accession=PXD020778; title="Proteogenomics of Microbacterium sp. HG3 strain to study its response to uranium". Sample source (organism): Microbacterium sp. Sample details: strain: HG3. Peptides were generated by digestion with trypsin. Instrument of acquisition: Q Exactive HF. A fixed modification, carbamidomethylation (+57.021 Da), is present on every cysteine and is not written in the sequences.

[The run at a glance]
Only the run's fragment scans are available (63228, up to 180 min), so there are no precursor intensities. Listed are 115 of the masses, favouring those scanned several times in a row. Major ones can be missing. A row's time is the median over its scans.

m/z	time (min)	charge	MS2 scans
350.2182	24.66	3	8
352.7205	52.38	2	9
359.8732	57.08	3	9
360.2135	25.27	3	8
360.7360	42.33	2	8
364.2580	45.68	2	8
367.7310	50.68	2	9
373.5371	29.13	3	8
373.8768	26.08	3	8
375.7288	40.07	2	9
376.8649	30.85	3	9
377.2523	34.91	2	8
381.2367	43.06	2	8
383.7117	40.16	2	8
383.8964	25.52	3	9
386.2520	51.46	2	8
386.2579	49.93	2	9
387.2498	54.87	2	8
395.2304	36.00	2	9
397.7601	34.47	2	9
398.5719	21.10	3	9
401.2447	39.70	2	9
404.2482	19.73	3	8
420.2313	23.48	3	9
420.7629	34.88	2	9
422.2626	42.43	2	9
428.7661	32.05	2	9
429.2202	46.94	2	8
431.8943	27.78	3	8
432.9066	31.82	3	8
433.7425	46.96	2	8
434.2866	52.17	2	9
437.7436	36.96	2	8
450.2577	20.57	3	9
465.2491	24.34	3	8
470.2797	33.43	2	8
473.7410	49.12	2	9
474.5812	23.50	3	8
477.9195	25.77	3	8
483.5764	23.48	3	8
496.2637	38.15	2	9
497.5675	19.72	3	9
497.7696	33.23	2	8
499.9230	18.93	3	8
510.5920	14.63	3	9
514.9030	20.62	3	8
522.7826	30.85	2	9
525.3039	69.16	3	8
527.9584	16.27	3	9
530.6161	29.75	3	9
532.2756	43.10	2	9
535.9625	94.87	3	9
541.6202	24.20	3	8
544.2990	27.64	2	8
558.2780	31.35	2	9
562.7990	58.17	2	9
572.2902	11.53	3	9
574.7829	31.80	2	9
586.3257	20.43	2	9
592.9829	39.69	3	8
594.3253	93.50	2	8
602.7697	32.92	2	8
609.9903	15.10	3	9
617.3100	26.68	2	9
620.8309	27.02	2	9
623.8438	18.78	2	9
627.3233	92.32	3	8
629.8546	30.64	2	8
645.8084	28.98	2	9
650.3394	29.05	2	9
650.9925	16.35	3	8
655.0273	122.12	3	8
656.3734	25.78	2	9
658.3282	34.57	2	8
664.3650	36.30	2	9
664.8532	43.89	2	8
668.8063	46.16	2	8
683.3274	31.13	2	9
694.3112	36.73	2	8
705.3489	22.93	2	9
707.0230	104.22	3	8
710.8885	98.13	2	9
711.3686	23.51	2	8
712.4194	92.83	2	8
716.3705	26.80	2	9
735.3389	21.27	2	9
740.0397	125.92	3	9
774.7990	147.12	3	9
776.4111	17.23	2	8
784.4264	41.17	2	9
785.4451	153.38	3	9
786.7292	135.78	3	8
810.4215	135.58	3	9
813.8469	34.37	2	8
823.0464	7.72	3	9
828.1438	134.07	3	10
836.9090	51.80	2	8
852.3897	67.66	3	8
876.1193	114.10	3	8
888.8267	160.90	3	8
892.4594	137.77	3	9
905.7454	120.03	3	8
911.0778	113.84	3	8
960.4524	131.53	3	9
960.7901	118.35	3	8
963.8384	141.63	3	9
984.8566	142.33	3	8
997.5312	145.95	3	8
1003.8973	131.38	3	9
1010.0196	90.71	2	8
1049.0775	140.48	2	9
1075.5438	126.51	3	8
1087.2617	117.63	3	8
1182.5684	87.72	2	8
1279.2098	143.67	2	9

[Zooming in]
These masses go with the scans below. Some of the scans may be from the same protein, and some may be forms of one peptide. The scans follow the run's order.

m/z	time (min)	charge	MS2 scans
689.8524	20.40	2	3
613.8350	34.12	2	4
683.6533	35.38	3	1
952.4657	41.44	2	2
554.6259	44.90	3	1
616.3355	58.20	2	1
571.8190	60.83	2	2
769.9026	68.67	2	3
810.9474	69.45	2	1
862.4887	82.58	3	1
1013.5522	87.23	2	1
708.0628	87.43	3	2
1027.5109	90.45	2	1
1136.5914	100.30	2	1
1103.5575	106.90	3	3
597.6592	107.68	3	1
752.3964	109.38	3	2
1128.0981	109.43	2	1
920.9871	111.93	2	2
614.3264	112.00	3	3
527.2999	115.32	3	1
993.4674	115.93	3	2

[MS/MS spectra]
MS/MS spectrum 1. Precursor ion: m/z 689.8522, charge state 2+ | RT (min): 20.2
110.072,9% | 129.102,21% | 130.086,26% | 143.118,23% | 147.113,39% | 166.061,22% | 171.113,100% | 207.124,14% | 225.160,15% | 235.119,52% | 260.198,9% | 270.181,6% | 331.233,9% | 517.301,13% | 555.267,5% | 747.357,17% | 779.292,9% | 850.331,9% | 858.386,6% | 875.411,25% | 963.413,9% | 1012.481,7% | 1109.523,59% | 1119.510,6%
Sequence: VAVPHQDDADALK - near certain, 99%
Fragment annotation:
110.072  imm(H)
129.102  y(1)-H2O
130.086  y(1)-NH3
143.118  a(2)
147.113  y(1)
171.113  b(2)
207.124  PH-CO internal
235.119  PH internal
260.198  y(2)
270.181  b(3)
331.233  y(3)
517.301  y(5)
555.267  y(10)++
747.357  y(7)
858.386  y(8)-NH3
875.411  y(8)
1012.481  y(9)
1109.523  y(10)
1119.510  b(11)

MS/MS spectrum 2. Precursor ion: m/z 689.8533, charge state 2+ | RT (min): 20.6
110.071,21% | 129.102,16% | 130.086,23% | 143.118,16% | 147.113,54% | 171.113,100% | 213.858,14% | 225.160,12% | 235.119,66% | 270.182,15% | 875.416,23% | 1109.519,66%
The same precursor as scan 1 and at about the same time. Shared peaks include scan 1's b(2), b(3), y(1), y(8) and y(10).
Sequence: VAVPHQDDADALK - very likely, 90%
Fragment annotation:
110.071  imm(H)
129.102  y(1)-H2O
130.086  y(1)-NH3
143.118  a(2)
147.113  y(1)
171.113  b(2)
235.119  PH internal
270.182  b(3)
875.416  y(8)
1109.519  y(10)

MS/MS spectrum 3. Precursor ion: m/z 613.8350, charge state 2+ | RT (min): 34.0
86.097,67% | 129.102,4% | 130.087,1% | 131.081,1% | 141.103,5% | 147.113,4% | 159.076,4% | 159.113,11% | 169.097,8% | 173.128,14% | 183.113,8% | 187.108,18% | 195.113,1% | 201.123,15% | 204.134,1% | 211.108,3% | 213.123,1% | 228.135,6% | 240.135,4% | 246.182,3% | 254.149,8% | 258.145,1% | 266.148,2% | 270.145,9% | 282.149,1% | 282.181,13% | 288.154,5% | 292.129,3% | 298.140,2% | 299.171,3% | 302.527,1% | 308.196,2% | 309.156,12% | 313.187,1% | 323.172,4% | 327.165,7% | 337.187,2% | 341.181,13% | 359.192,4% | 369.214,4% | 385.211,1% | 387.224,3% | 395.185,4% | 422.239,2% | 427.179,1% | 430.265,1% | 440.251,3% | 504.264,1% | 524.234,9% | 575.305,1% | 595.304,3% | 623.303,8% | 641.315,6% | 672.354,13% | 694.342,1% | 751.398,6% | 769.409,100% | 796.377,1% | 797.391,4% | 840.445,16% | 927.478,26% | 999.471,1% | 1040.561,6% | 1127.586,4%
Sequence: VSLSAPPAEEVK - near certain, 99%
Fragment annotation:
86.097  imm(L/I)
129.102  y(1)-H2O
130.087  y(1)-NH3
131.081  SA-CO internal
147.113  y(1)
159.076  SA internal
159.113  a(2)
169.097  b(2)-H2O
173.128  SL-CO internal
183.113  SL-H2O internal
187.108  b(2)
195.113  PP internal
201.123  SL internal
246.182  y(2)
266.148  APP internal
270.145  SLS-H2O internal
282.181  b(3)-H2O
288.154  SLS internal
298.140  PAE internal
337.187  APPA internal
359.192  SLSA internal
369.214  b(4)-H2O
385.211  y(7)++
387.224  b(4)
427.179  PAEE internal
440.251  b(5)-H2O
504.264  y(4)
524.234  PPAEE internal
575.305  y(5)
623.303  PPAEEV internal
672.354  y(6)
751.398  y(7)-H2O
769.409  y(7)
840.445  y(8)
927.478  y(9)
1040.561  y(10)
1127.586  y(11)

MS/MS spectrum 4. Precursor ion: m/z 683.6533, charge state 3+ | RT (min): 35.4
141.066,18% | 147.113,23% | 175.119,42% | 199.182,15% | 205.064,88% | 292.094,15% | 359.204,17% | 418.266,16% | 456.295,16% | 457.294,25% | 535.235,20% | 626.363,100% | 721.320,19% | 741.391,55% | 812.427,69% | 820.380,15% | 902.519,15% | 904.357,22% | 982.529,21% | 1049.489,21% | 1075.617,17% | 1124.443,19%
Sequence: HGEHQDAEYGLADGPLSPR - very likely, 90%
Fragment annotation:
175.119  y(1)
359.204  y(3)
626.363  y(6)
741.391  y(7)
812.427  y(8)
904.357  b(8)
982.529  y(10)
1124.443  b(10)

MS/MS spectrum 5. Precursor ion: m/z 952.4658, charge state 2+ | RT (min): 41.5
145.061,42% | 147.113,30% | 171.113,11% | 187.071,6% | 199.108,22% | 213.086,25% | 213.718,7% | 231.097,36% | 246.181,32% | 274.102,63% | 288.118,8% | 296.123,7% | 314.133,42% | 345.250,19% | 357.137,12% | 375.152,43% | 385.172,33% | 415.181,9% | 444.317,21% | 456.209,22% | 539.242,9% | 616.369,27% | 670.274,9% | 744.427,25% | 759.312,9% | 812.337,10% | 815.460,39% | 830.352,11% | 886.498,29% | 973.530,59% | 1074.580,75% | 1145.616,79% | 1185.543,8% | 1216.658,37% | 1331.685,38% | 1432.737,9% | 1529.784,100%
Sequence: SGETPTDAATSAAQGDVVVK - near certain, 99%
Fragment annotation:
145.061  b(2)
147.113  y(1)
171.113  TP-CO internal
187.071  GE internal
199.108  TP internal
213.086  ET-H2O internal
231.097  ET internal
246.181  y(2)
274.102  b(3)
288.118  GET internal
296.123  PTD-H2O internal
314.133  PTD internal
345.250  y(3)
357.137  b(4)-H2O
375.152  b(4)
385.172  GETP internal
415.181  TPTD internal
444.317  y(4)
456.209  PTDAA internal
616.369  y(6)
670.274  b(7)-H2O
744.427  y(7)
759.312  b(8)
812.337  b(9)-H2O
815.460  y(8)
830.352  b(9)
886.498  y(9)
973.530  y(10)
1074.580  y(11)
1145.616  y(12)
1216.658  y(13)
1331.685  y(14)
1432.737  y(15)
1529.784  y(16)

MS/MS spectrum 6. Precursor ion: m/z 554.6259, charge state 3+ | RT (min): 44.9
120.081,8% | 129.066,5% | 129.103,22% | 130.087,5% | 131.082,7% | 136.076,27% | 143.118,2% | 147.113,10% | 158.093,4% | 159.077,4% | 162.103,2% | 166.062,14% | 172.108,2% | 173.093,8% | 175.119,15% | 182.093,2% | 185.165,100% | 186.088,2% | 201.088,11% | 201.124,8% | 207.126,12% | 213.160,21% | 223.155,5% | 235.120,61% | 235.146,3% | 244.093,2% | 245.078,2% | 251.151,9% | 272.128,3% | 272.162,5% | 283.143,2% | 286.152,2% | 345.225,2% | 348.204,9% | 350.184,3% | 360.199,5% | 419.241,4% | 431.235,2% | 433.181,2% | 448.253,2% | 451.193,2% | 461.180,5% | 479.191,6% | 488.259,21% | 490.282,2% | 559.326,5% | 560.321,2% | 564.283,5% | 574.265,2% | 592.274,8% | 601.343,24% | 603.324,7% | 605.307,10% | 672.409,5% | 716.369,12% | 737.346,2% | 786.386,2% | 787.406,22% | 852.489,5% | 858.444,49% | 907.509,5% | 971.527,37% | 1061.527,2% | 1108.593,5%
Sequence: VIEDPHLAADLGANAR - near certain, 99%
Fragment annotation:
129.066  GA internal
158.093  y(1)-NH3
175.119  y(1)
185.165  a(2)
186.088  AN internal
207.126  PH-CO internal
213.160  b(2)
223.155  HL-CO internal
235.120  PH internal
245.078  ED internal
251.151  HL internal
348.204  PHL internal
360.199  y(3)
419.241  PHLA internal
431.235  y(4)
479.191  EDPH internal
488.259  y(5)
601.343  y(6)
603.324  y(12)++
605.307  PHLAAD internal
716.369  y(7)
787.406  y(8)
858.444  y(9)
971.527  y(10)
1061.527  b(10)
1108.593  y(11)

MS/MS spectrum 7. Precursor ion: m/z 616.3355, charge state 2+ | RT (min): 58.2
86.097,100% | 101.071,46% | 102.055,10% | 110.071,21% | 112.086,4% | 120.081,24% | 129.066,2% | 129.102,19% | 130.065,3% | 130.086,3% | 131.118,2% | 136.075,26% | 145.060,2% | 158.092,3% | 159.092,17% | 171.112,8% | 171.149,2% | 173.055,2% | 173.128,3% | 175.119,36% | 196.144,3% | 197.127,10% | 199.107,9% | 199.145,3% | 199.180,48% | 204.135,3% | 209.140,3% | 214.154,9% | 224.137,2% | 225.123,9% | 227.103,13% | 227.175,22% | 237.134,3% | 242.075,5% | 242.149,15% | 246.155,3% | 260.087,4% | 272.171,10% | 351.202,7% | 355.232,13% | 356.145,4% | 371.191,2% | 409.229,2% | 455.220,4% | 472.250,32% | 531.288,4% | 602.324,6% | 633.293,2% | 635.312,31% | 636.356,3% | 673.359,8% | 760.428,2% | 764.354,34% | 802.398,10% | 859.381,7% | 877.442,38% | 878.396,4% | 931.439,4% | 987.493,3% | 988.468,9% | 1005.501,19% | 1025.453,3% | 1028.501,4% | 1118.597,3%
Sequence: LLQLEYPAER - near certain, 99%
Fragment annotation:
86.097  imm(L/I)
101.071  imm(Q)
102.055  imm(E)
112.086  imm(R-NH3)
136.075  imm(Y)
158.092  y(1)-NH3
175.119  y(1)
199.180  a(2)
214.154  LQ-CO internal
227.175  b(2)
242.149  LQ internal
355.232  b(3)
371.191  QLE internal
455.220  y(4)-NH3
472.250  y(4)
635.312  y(5)
760.428  b(6)
764.354  y(6)
877.442  y(7)
987.493  y(8)-H2O
988.468  y(8)-NH3
1005.501  y(8)
1118.597  y(9)

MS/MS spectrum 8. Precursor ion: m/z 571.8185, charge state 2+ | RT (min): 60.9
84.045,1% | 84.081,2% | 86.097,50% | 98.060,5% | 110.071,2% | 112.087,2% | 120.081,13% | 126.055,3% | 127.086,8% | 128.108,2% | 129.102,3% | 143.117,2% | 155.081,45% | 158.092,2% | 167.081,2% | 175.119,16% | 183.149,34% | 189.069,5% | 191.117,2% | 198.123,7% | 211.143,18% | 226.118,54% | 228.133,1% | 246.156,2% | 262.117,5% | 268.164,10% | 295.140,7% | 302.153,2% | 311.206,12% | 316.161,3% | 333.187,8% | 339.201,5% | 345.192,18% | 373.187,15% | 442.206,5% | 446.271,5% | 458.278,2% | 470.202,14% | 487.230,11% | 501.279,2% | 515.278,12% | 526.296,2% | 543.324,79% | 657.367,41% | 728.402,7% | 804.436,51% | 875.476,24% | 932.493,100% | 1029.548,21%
Sequence: LPGAFNPLSAR - near certain, 99%
Fragment annotation:
86.097  imm(L/I)
112.087  imm(R-NH3)
120.081  imm(F)
127.086  PG-CO internal
155.081  PG internal
158.092  y(1)-NH3
175.119  y(1)
183.149  a(2)
211.143  b(2)
226.118  PGA internal
246.156  y(2)
262.117  FN internal
268.164  b(3)
311.206  a(4)
316.161  y(3)-NH3
333.187  y(3)
339.201  b(4)
373.187  PGAF internal
446.271  y(4)
487.230  PGAFN internal
515.278  y(10)++
526.296  y(5)-NH3
543.324  y(5)
657.367  y(6)
804.436  y(7)
875.476  y(8)
932.493  y(9)
1029.548  y(10)

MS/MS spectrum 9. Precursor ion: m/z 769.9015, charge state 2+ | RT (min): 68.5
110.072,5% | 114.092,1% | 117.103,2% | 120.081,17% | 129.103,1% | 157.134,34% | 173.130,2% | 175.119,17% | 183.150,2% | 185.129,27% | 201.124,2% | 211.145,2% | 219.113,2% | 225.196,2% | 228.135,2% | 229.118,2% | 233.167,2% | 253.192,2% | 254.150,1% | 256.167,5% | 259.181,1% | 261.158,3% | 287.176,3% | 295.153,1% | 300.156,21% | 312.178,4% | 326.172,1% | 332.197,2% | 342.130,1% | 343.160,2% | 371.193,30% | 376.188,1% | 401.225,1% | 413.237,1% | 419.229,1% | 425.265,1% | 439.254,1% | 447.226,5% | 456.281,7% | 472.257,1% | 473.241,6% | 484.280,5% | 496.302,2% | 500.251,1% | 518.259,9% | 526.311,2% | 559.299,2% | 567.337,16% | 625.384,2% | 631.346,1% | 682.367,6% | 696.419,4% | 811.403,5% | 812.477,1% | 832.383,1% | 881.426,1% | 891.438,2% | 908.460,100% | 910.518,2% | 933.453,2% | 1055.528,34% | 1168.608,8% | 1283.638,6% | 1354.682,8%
Sequence: AIADLFPEDAALHR - near certain, 99%
Fragment annotation:
110.072  imm(H)
120.081  imm(F)
157.134  a(2)
175.119  y(1)
185.129  b(2)
201.124  DL-CO internal
229.118  DL internal
233.167  LF-CO internal
256.167  b(3)
261.158  LF internal
295.153  y(2)-NH3
300.156  IAD internal
312.178  y(2)
342.130  PED internal
371.193  b(4)
376.188  DLF internal
413.237  IADL internal
425.265  y(3)
447.226  ADLF internal
456.281  a(5)
473.241  DLFP internal
484.280  b(5)
496.302  y(4)
567.337  y(5)
631.346  b(6)
682.367  y(6)
811.403  y(7)
891.438  y(8)-NH3
908.460  y(8)
1055.528  y(9)
1168.608  y(10)
1283.638  y(11)
1354.682  y(12)

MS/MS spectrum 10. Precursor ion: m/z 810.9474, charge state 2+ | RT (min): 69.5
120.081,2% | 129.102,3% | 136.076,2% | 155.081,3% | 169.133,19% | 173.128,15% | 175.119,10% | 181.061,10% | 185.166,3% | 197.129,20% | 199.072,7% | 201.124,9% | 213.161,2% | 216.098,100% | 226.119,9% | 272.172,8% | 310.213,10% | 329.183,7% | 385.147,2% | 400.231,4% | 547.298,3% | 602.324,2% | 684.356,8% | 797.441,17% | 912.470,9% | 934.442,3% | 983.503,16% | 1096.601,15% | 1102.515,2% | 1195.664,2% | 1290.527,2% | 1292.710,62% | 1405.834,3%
Sequence: SQIPVIADIHFQPR - near certain, 99%
Fragment annotation:
120.081  imm(F)
169.133  PV-CO internal
175.119  y(1)
185.166  VI-CO internal
197.129  PV internal
199.072  b(2)-NH3
213.161  VI internal
216.098  b(2)
226.119  QP internal
272.172  y(2)
310.213  IPV internal
329.183  b(3)
400.231  y(3)
547.298  y(4)
602.324  b(11)-H2O++
684.356  y(5)
797.441  y(6)
912.470  y(7)
983.503  y(8)
1096.601  y(9)
1195.664  y(10)
1292.710  y(11)

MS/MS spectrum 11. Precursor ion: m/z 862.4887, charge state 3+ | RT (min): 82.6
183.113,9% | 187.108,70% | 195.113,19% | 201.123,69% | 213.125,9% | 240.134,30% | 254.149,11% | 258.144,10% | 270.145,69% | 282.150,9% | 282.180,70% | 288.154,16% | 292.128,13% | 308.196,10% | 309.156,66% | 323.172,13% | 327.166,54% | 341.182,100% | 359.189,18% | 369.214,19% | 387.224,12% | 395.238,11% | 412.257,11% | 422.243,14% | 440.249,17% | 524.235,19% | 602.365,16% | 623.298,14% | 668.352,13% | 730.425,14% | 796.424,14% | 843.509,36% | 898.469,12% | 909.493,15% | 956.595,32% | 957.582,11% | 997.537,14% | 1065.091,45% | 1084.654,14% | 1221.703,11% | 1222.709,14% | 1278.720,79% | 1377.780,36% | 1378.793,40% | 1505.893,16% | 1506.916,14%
Relative to scan 3, this peptide measures about 1358.79 Da heavier. Shared peaks include that scan's b(2) and b(4). Moved by the same mass: scan 3's y(1) to 1505.893 (y(13) here).
Sequence: VSLSAPPAEEVKVGHQILQSLNLR - very likely, 90%
Fragment annotation:
187.108  b(2)
270.145  SLS-H2O internal
282.180  b(3)-H2O
288.154  SLS internal
369.214  b(4)-H2O
387.224  b(4)
440.249  b(5)-H2O
524.235  PPAEE internal
602.365  y(5)
730.425  y(6)
843.509  y(7)
956.595  y(8)
1084.654  y(9)
1221.703  y(10)
1222.709  y(10) isotope
1278.720  y(11)
1377.780  y(12)
1378.793  y(12) isotope
1505.893  y(13)

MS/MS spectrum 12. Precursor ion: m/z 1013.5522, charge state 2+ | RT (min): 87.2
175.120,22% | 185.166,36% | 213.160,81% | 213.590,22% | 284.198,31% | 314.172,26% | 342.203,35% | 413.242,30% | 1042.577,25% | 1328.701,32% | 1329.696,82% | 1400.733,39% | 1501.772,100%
Sequence: VLEALTAANTQIDAAIAQGR - very likely, 90%
Fragment annotation:
175.120  y(1)
185.166  a(2)
213.160  b(2)
314.172  LEA internal
342.203  b(3)
413.242  b(4)
1042.577  y(10)
1328.701  y(13)

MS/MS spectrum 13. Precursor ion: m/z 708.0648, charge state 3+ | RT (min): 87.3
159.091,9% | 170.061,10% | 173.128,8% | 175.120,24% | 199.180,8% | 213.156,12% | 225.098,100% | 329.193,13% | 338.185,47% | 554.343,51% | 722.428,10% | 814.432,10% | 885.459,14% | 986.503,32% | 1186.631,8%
Sequence: SHLLTGLLTSITAMEPKPGR - near certain, 99%
Fragment annotation:
175.120  y(1)
225.098  b(2)
329.193  y(3)
338.185  b(3)
554.343  y(5)
722.428  b(7)
814.432  y(7)
885.459  y(8)
986.503  y(9)
1186.631  y(11)

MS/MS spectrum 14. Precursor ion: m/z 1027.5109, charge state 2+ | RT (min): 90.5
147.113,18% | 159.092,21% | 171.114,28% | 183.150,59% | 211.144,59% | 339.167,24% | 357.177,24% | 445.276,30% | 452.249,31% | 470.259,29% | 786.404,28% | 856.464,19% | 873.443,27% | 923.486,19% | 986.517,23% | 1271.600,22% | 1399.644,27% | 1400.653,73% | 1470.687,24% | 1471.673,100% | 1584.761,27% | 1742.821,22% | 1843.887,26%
Sequence: IPTGTLAEDTMTTFEGQLK at M+1 - very likely, 90%
Fragment annotation:
147.113  y(1)
183.150  a(2)
211.144  b(2)
357.177  PTGT internal
445.276  y(4)
452.249  b(5)-H2O
470.259  b(5)
923.486  y(8)
1399.644  y(12)
1400.653  y(12) isotope
1470.687  y(13)

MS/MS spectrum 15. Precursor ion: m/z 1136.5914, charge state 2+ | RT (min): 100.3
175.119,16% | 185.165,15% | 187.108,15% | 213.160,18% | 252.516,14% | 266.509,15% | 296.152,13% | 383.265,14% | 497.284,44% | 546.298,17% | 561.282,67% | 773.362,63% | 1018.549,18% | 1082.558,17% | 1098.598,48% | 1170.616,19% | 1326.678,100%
Sequence: LVVALDFDGTASPLVPDPM[+15.9949]AAR at M+1 - very likely, 90%
Fragment annotation:
175.119  y(1)
185.165  a(2)
213.160  b(2)
383.265  b(4)
497.284  y(5)-CH4SO
561.282  y(5)
773.362  y(7)
1082.558  y(10)

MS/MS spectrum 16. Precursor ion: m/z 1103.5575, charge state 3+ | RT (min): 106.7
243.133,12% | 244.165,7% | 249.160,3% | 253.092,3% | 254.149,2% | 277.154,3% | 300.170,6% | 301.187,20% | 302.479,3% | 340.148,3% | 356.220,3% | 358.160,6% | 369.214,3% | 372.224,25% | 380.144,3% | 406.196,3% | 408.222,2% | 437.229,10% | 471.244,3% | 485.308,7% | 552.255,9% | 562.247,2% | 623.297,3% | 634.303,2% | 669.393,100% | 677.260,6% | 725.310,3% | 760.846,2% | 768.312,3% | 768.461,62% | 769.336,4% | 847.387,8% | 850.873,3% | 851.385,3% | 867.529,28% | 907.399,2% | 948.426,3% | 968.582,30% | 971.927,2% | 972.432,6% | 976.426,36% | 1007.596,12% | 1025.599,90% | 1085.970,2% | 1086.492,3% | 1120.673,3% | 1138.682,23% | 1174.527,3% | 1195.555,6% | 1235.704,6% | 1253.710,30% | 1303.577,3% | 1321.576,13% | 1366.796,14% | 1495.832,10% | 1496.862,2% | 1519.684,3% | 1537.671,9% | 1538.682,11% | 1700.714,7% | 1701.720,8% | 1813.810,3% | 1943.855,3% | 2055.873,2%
Sequence: LWHDASHEPTFSEYLELDLGTVVPSIAGPK - near certain, 99%
Fragment annotation:
243.133  LE internal
244.165  y(2)
249.160  YL-CO internal
253.092  HD internal
277.154  YL internal
300.170  b(2)
301.187  y(3)
340.148  ELD-H2O internal
356.220  LEL internal
358.160  ELD internal
369.214  PSIA internal
372.224  y(4)
380.144  SEY internal
406.196  EYL internal
437.229  b(3)
471.244  LELD internal
485.308  y(5)
552.255  b(4)
562.247  PTFSE internal
623.297  b(5)
669.393  y(7)
725.310  PTFSEY internal
768.461  y(8)
769.336  b(13)++
847.387  b(7)
850.873  b(14)++
867.529  y(9)
948.426  a(8)
968.582  y(10)
971.927  b(16)++
976.426  b(8)
1007.596  y(11)-H2O
1025.599  y(11)
1120.673  y(12)-H2O
1138.682  y(12)
1174.527  b(10)
1235.704  y(13)-H2O
1253.710  y(13)
1303.577  b(11)-H2O
1366.796  y(14)
1495.832  y(15)
1537.671  b(13)
1538.682  b(13) isotope
1700.714  b(14)
1701.720  b(14) isotope
1813.810  b(15)

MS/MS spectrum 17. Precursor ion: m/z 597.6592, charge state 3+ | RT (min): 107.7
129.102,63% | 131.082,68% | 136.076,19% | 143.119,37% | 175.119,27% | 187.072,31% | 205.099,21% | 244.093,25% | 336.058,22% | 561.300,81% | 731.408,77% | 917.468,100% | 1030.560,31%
Sequence: SATAFGILLGEGIGDTIR - very likely, 90%
Fragment annotation:
131.082  a(2)
175.119  y(1)
187.072  GE internal
205.099  FG internal
244.093  GEG internal
561.300  y(5)
731.408  y(7)
917.468  y(9)
1030.560  y(10)

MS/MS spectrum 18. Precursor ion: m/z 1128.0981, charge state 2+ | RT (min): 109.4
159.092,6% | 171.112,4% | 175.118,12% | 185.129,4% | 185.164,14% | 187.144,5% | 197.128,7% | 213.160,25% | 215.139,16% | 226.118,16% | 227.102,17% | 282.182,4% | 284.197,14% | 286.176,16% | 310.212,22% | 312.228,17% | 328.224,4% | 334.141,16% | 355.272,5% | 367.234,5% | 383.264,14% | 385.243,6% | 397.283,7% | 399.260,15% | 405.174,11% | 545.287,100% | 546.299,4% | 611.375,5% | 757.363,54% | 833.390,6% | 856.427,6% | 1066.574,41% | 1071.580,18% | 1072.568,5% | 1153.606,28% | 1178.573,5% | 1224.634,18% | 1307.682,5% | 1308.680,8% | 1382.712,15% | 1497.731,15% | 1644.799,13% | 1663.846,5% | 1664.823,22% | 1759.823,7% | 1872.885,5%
Sequence: LVVALDFDGTASPLVPDPMAAR - very likely, 90%
Fragment annotation:
171.112  VA internal
175.118  y(1)
185.129  AL internal
185.164  a(2)
197.128  VP internal
213.160  b(2)
284.197  VAL internal
310.212  PLV internal
312.228  b(3)
355.272  a(4)
383.264  b(4)
545.287  y(5)
611.375  b(6)
757.363  y(7)
856.427  y(8)
1066.574  y(10)
1153.606  y(11)
1224.634  y(12)
1307.682  y(13)-H2O
1308.680  y(13)-H2O isotope
1382.712  y(14)
1497.731  y(15)
1644.799  y(16)
1759.823  y(17)

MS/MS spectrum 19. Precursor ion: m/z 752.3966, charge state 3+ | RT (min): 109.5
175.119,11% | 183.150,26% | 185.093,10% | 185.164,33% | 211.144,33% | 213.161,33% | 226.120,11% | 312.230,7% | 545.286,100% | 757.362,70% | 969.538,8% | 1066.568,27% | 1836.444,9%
Same neutral mass as scan 18, in a different charge state and at about the same time. Shared peaks include scan 18's b(2), b(3), y(1), y(5), y(7) and y(10).
Sequence: LVVALDFDGTASPLVPDPMAAR - very likely, 90%
Fragment annotation:
175.119  y(1)
183.150  PL-CO internal
185.093  SP internal
185.164  a(2)
211.144  PL internal
213.161  b(2)
312.230  b(3)
545.286  y(5)
757.362  y(7)
1066.568  y(10)

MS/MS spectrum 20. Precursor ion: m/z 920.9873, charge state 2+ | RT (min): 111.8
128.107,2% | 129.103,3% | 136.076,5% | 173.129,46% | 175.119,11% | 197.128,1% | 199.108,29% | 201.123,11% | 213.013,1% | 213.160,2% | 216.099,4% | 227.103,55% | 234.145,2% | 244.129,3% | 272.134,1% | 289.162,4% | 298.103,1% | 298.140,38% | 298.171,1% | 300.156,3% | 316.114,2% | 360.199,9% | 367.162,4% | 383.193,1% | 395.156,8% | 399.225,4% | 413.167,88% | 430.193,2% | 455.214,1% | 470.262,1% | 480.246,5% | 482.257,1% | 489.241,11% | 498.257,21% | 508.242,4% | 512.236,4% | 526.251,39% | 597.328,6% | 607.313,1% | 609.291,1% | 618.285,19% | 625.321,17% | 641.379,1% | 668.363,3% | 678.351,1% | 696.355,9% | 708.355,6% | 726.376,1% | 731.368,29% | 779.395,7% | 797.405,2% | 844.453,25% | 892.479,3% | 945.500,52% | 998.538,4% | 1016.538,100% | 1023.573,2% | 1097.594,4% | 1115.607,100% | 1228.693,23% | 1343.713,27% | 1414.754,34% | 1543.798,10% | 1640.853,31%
Sequence: TVPEADIVATLIEEANR - near certain, 99%
Fragment annotation:
173.129  a(2)
175.119  y(1)
197.128  VP internal
199.108  PE-CO internal
201.123  b(2)
213.160  IV internal
227.103  PE internal
272.134  y(2)-NH3
289.162  y(2)
298.103  EAD-H2O internal
298.140  PEA internal
300.156  ADI internal
316.114  EAD internal
360.199  y(3)
399.225  ADIV internal
413.167  PEAD internal
470.262  a(5)
480.246  b(5)-H2O
489.241  y(4)
498.257  b(5)
526.251  PEADI internal
618.285  y(5)
625.321  PEADIV internal
708.355  b(7)-H2O
731.368  y(6)
844.453  y(7)
945.500  y(8)
1016.538  y(9)
1097.594  y(10)-H2O
1115.607  y(10)
1228.693  y(11)
1343.713  y(12)
1414.754  y(13)
1543.798  y(14)
1640.853  y(15)

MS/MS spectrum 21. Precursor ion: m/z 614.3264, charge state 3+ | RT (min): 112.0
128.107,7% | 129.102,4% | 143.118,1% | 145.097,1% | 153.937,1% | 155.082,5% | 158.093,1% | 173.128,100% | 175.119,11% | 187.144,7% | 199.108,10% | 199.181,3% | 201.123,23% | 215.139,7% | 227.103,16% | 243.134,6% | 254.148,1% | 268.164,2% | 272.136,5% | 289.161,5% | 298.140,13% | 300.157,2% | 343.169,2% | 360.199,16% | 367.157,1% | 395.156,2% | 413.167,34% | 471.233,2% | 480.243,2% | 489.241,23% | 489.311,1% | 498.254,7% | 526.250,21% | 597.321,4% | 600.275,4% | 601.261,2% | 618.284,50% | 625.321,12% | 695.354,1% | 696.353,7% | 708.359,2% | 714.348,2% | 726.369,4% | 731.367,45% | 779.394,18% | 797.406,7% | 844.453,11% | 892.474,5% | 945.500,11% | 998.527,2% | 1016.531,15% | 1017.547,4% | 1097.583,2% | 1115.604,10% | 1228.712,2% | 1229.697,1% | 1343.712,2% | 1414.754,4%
Same neutral mass as scan 20, at another charge and at about the same time. Shared peaks include scan 20's y(5), y(6), y(7), y(8), y(9), y(10), y(12) and y(13).
Sequence: TVPEADIVATLIEEANR - near certain, 99%
Fragment annotation:
158.093  y(1)-NH3
173.128  a(2)
175.119  y(1)
187.144  TL-CO internal
199.108  PE-CO internal
201.123  b(2)
215.139  TL internal
227.103  PE internal
243.134  IE internal
272.136  y(2)-NH3
289.161  y(2)
298.140  PEA internal
300.157  ADI internal
343.169  y(3)-NH3
360.199  y(3)
413.167  PEAD internal
471.233  y(4)-H2O
480.243  b(5)-H2O
489.241  y(4)
498.254  b(5)
526.250  PEADI internal
600.275  y(5)-H2O
601.261  y(5)-NH3
618.284  y(5)
625.321  PEADIV internal
708.359  b(7)-H2O
714.348  y(6)-NH3
726.369  b(7)
731.367  y(6)
844.453  y(7)
945.500  y(8)
998.527  y(9)-H2O
1016.531  y(9)
1115.604  y(10)
1343.712  y(12)
1414.754  y(13)

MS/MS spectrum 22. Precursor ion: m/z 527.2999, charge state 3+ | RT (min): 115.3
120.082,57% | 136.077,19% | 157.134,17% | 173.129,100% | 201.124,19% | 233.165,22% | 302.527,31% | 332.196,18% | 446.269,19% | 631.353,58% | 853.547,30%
Sequence: FIAIEYVIGQLSAR - toss-up, 60%; alternatively other - toss-up, 40%
Fragment annotation:
120.082  imm(F)
136.077  imm(Y)
173.129  LS-CO internal
201.124  LS internal
233.165  a(2)
332.196  b(3)
446.269  y(4)
631.353  y(6)

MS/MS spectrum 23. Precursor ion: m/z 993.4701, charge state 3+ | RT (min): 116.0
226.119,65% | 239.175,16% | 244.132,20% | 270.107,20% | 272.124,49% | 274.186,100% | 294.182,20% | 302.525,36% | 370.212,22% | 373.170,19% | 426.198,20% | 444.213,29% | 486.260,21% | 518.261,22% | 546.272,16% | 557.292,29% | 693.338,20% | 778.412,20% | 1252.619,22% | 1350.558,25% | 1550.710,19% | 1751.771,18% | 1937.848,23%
Sequence: ATAEALVESAVWEASLFEEHDFHDFK - very likely, 90%
Fragment annotation:
226.119  b(3)-H2O
244.132  b(3)
272.124  AEA internal
294.182  y(2)
373.170  b(4)
426.198  b(5)-H2O
444.213  b(5)
546.272  y(4)
557.292  b(6)
693.338  y(5)
1350.558  y(10)
1550.710  y(12)

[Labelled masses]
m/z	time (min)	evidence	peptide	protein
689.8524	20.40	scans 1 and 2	VAVPHQDDADALK	ispG
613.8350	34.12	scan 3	VSLSAPPAEEVK	ispG
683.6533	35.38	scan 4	HGEHQDAEYGLADGPLSPR	-
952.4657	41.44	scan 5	SGETPTDAATSAAQGDVVVK	-
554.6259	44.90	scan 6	VIEDPHLAADLGANAR	-
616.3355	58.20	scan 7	LLQLEYPAER	Glycosyltransferase family 2 protein (A0AAD3X2X5)
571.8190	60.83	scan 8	LPGAFNPLSAR	-
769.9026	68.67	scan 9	AIADLFPEDAALHR	-
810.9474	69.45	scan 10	SQIPVIADIHFQPR	ispG
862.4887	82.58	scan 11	VSLSAPPAEEVKVGHQILQSLNLR	ispG
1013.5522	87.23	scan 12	VLEALTAANTQIDAAIAQGR	-
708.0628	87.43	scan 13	SHLLTGLLTSITAMEPKPGR	-
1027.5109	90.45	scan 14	IPTGTLAEDTMTTFEGQLK at M+1	Glycosyltransferase family 2 protein (A0AAD3X2X5)
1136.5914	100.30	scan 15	LVVALDFDGTASPLVPDPM[+15.9949]AAR at M+1	-
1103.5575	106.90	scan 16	LWHDASHEPTFSEYLELDLGTVVPSIAGPK	-
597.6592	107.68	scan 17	SATAFGILLGEGIGDTIR	ispG
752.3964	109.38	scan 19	LVVALDFDGTASPLVPDPMAAR	-
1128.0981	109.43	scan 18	LVVALDFDGTASPLVPDPMAAR	-
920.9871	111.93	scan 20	TVPEADIVATLIEEANR	ispG
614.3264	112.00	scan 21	TVPEADIVATLIEEANR	ispG
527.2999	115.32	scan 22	FIAIEYVIGQLSAR (uncertain)	Glycosyltransferase family 2 protein (A0AAD3X2X5), if the peptide is right
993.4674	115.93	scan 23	ATAEALVESAVWEASLFEEHDFHDFK	ispG

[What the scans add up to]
- Scans 1, 2, 3, 10, 11, 17, 20, 21 and 23: 7 peptides of Flavodoxin-dependent (E)-4-hydroxy-3-methylbut-2-enyl-diphosphate synthase (ispG, A0ACD4B218, Microbacterium maritypicum). These scans cover residues 70-82, 88-101, 162-187, 230-271 and 348-364 of its 383 residues.
- Scans 7 and 14: 2 peptides of Glycosyltransferase family 2 protein (F6W70_14230, A0AAD3X2X5, Microbacterium maritypicum). These scans cover residues 75-84 and 235-253 of its 495 residues. Scan 22 may belong here too.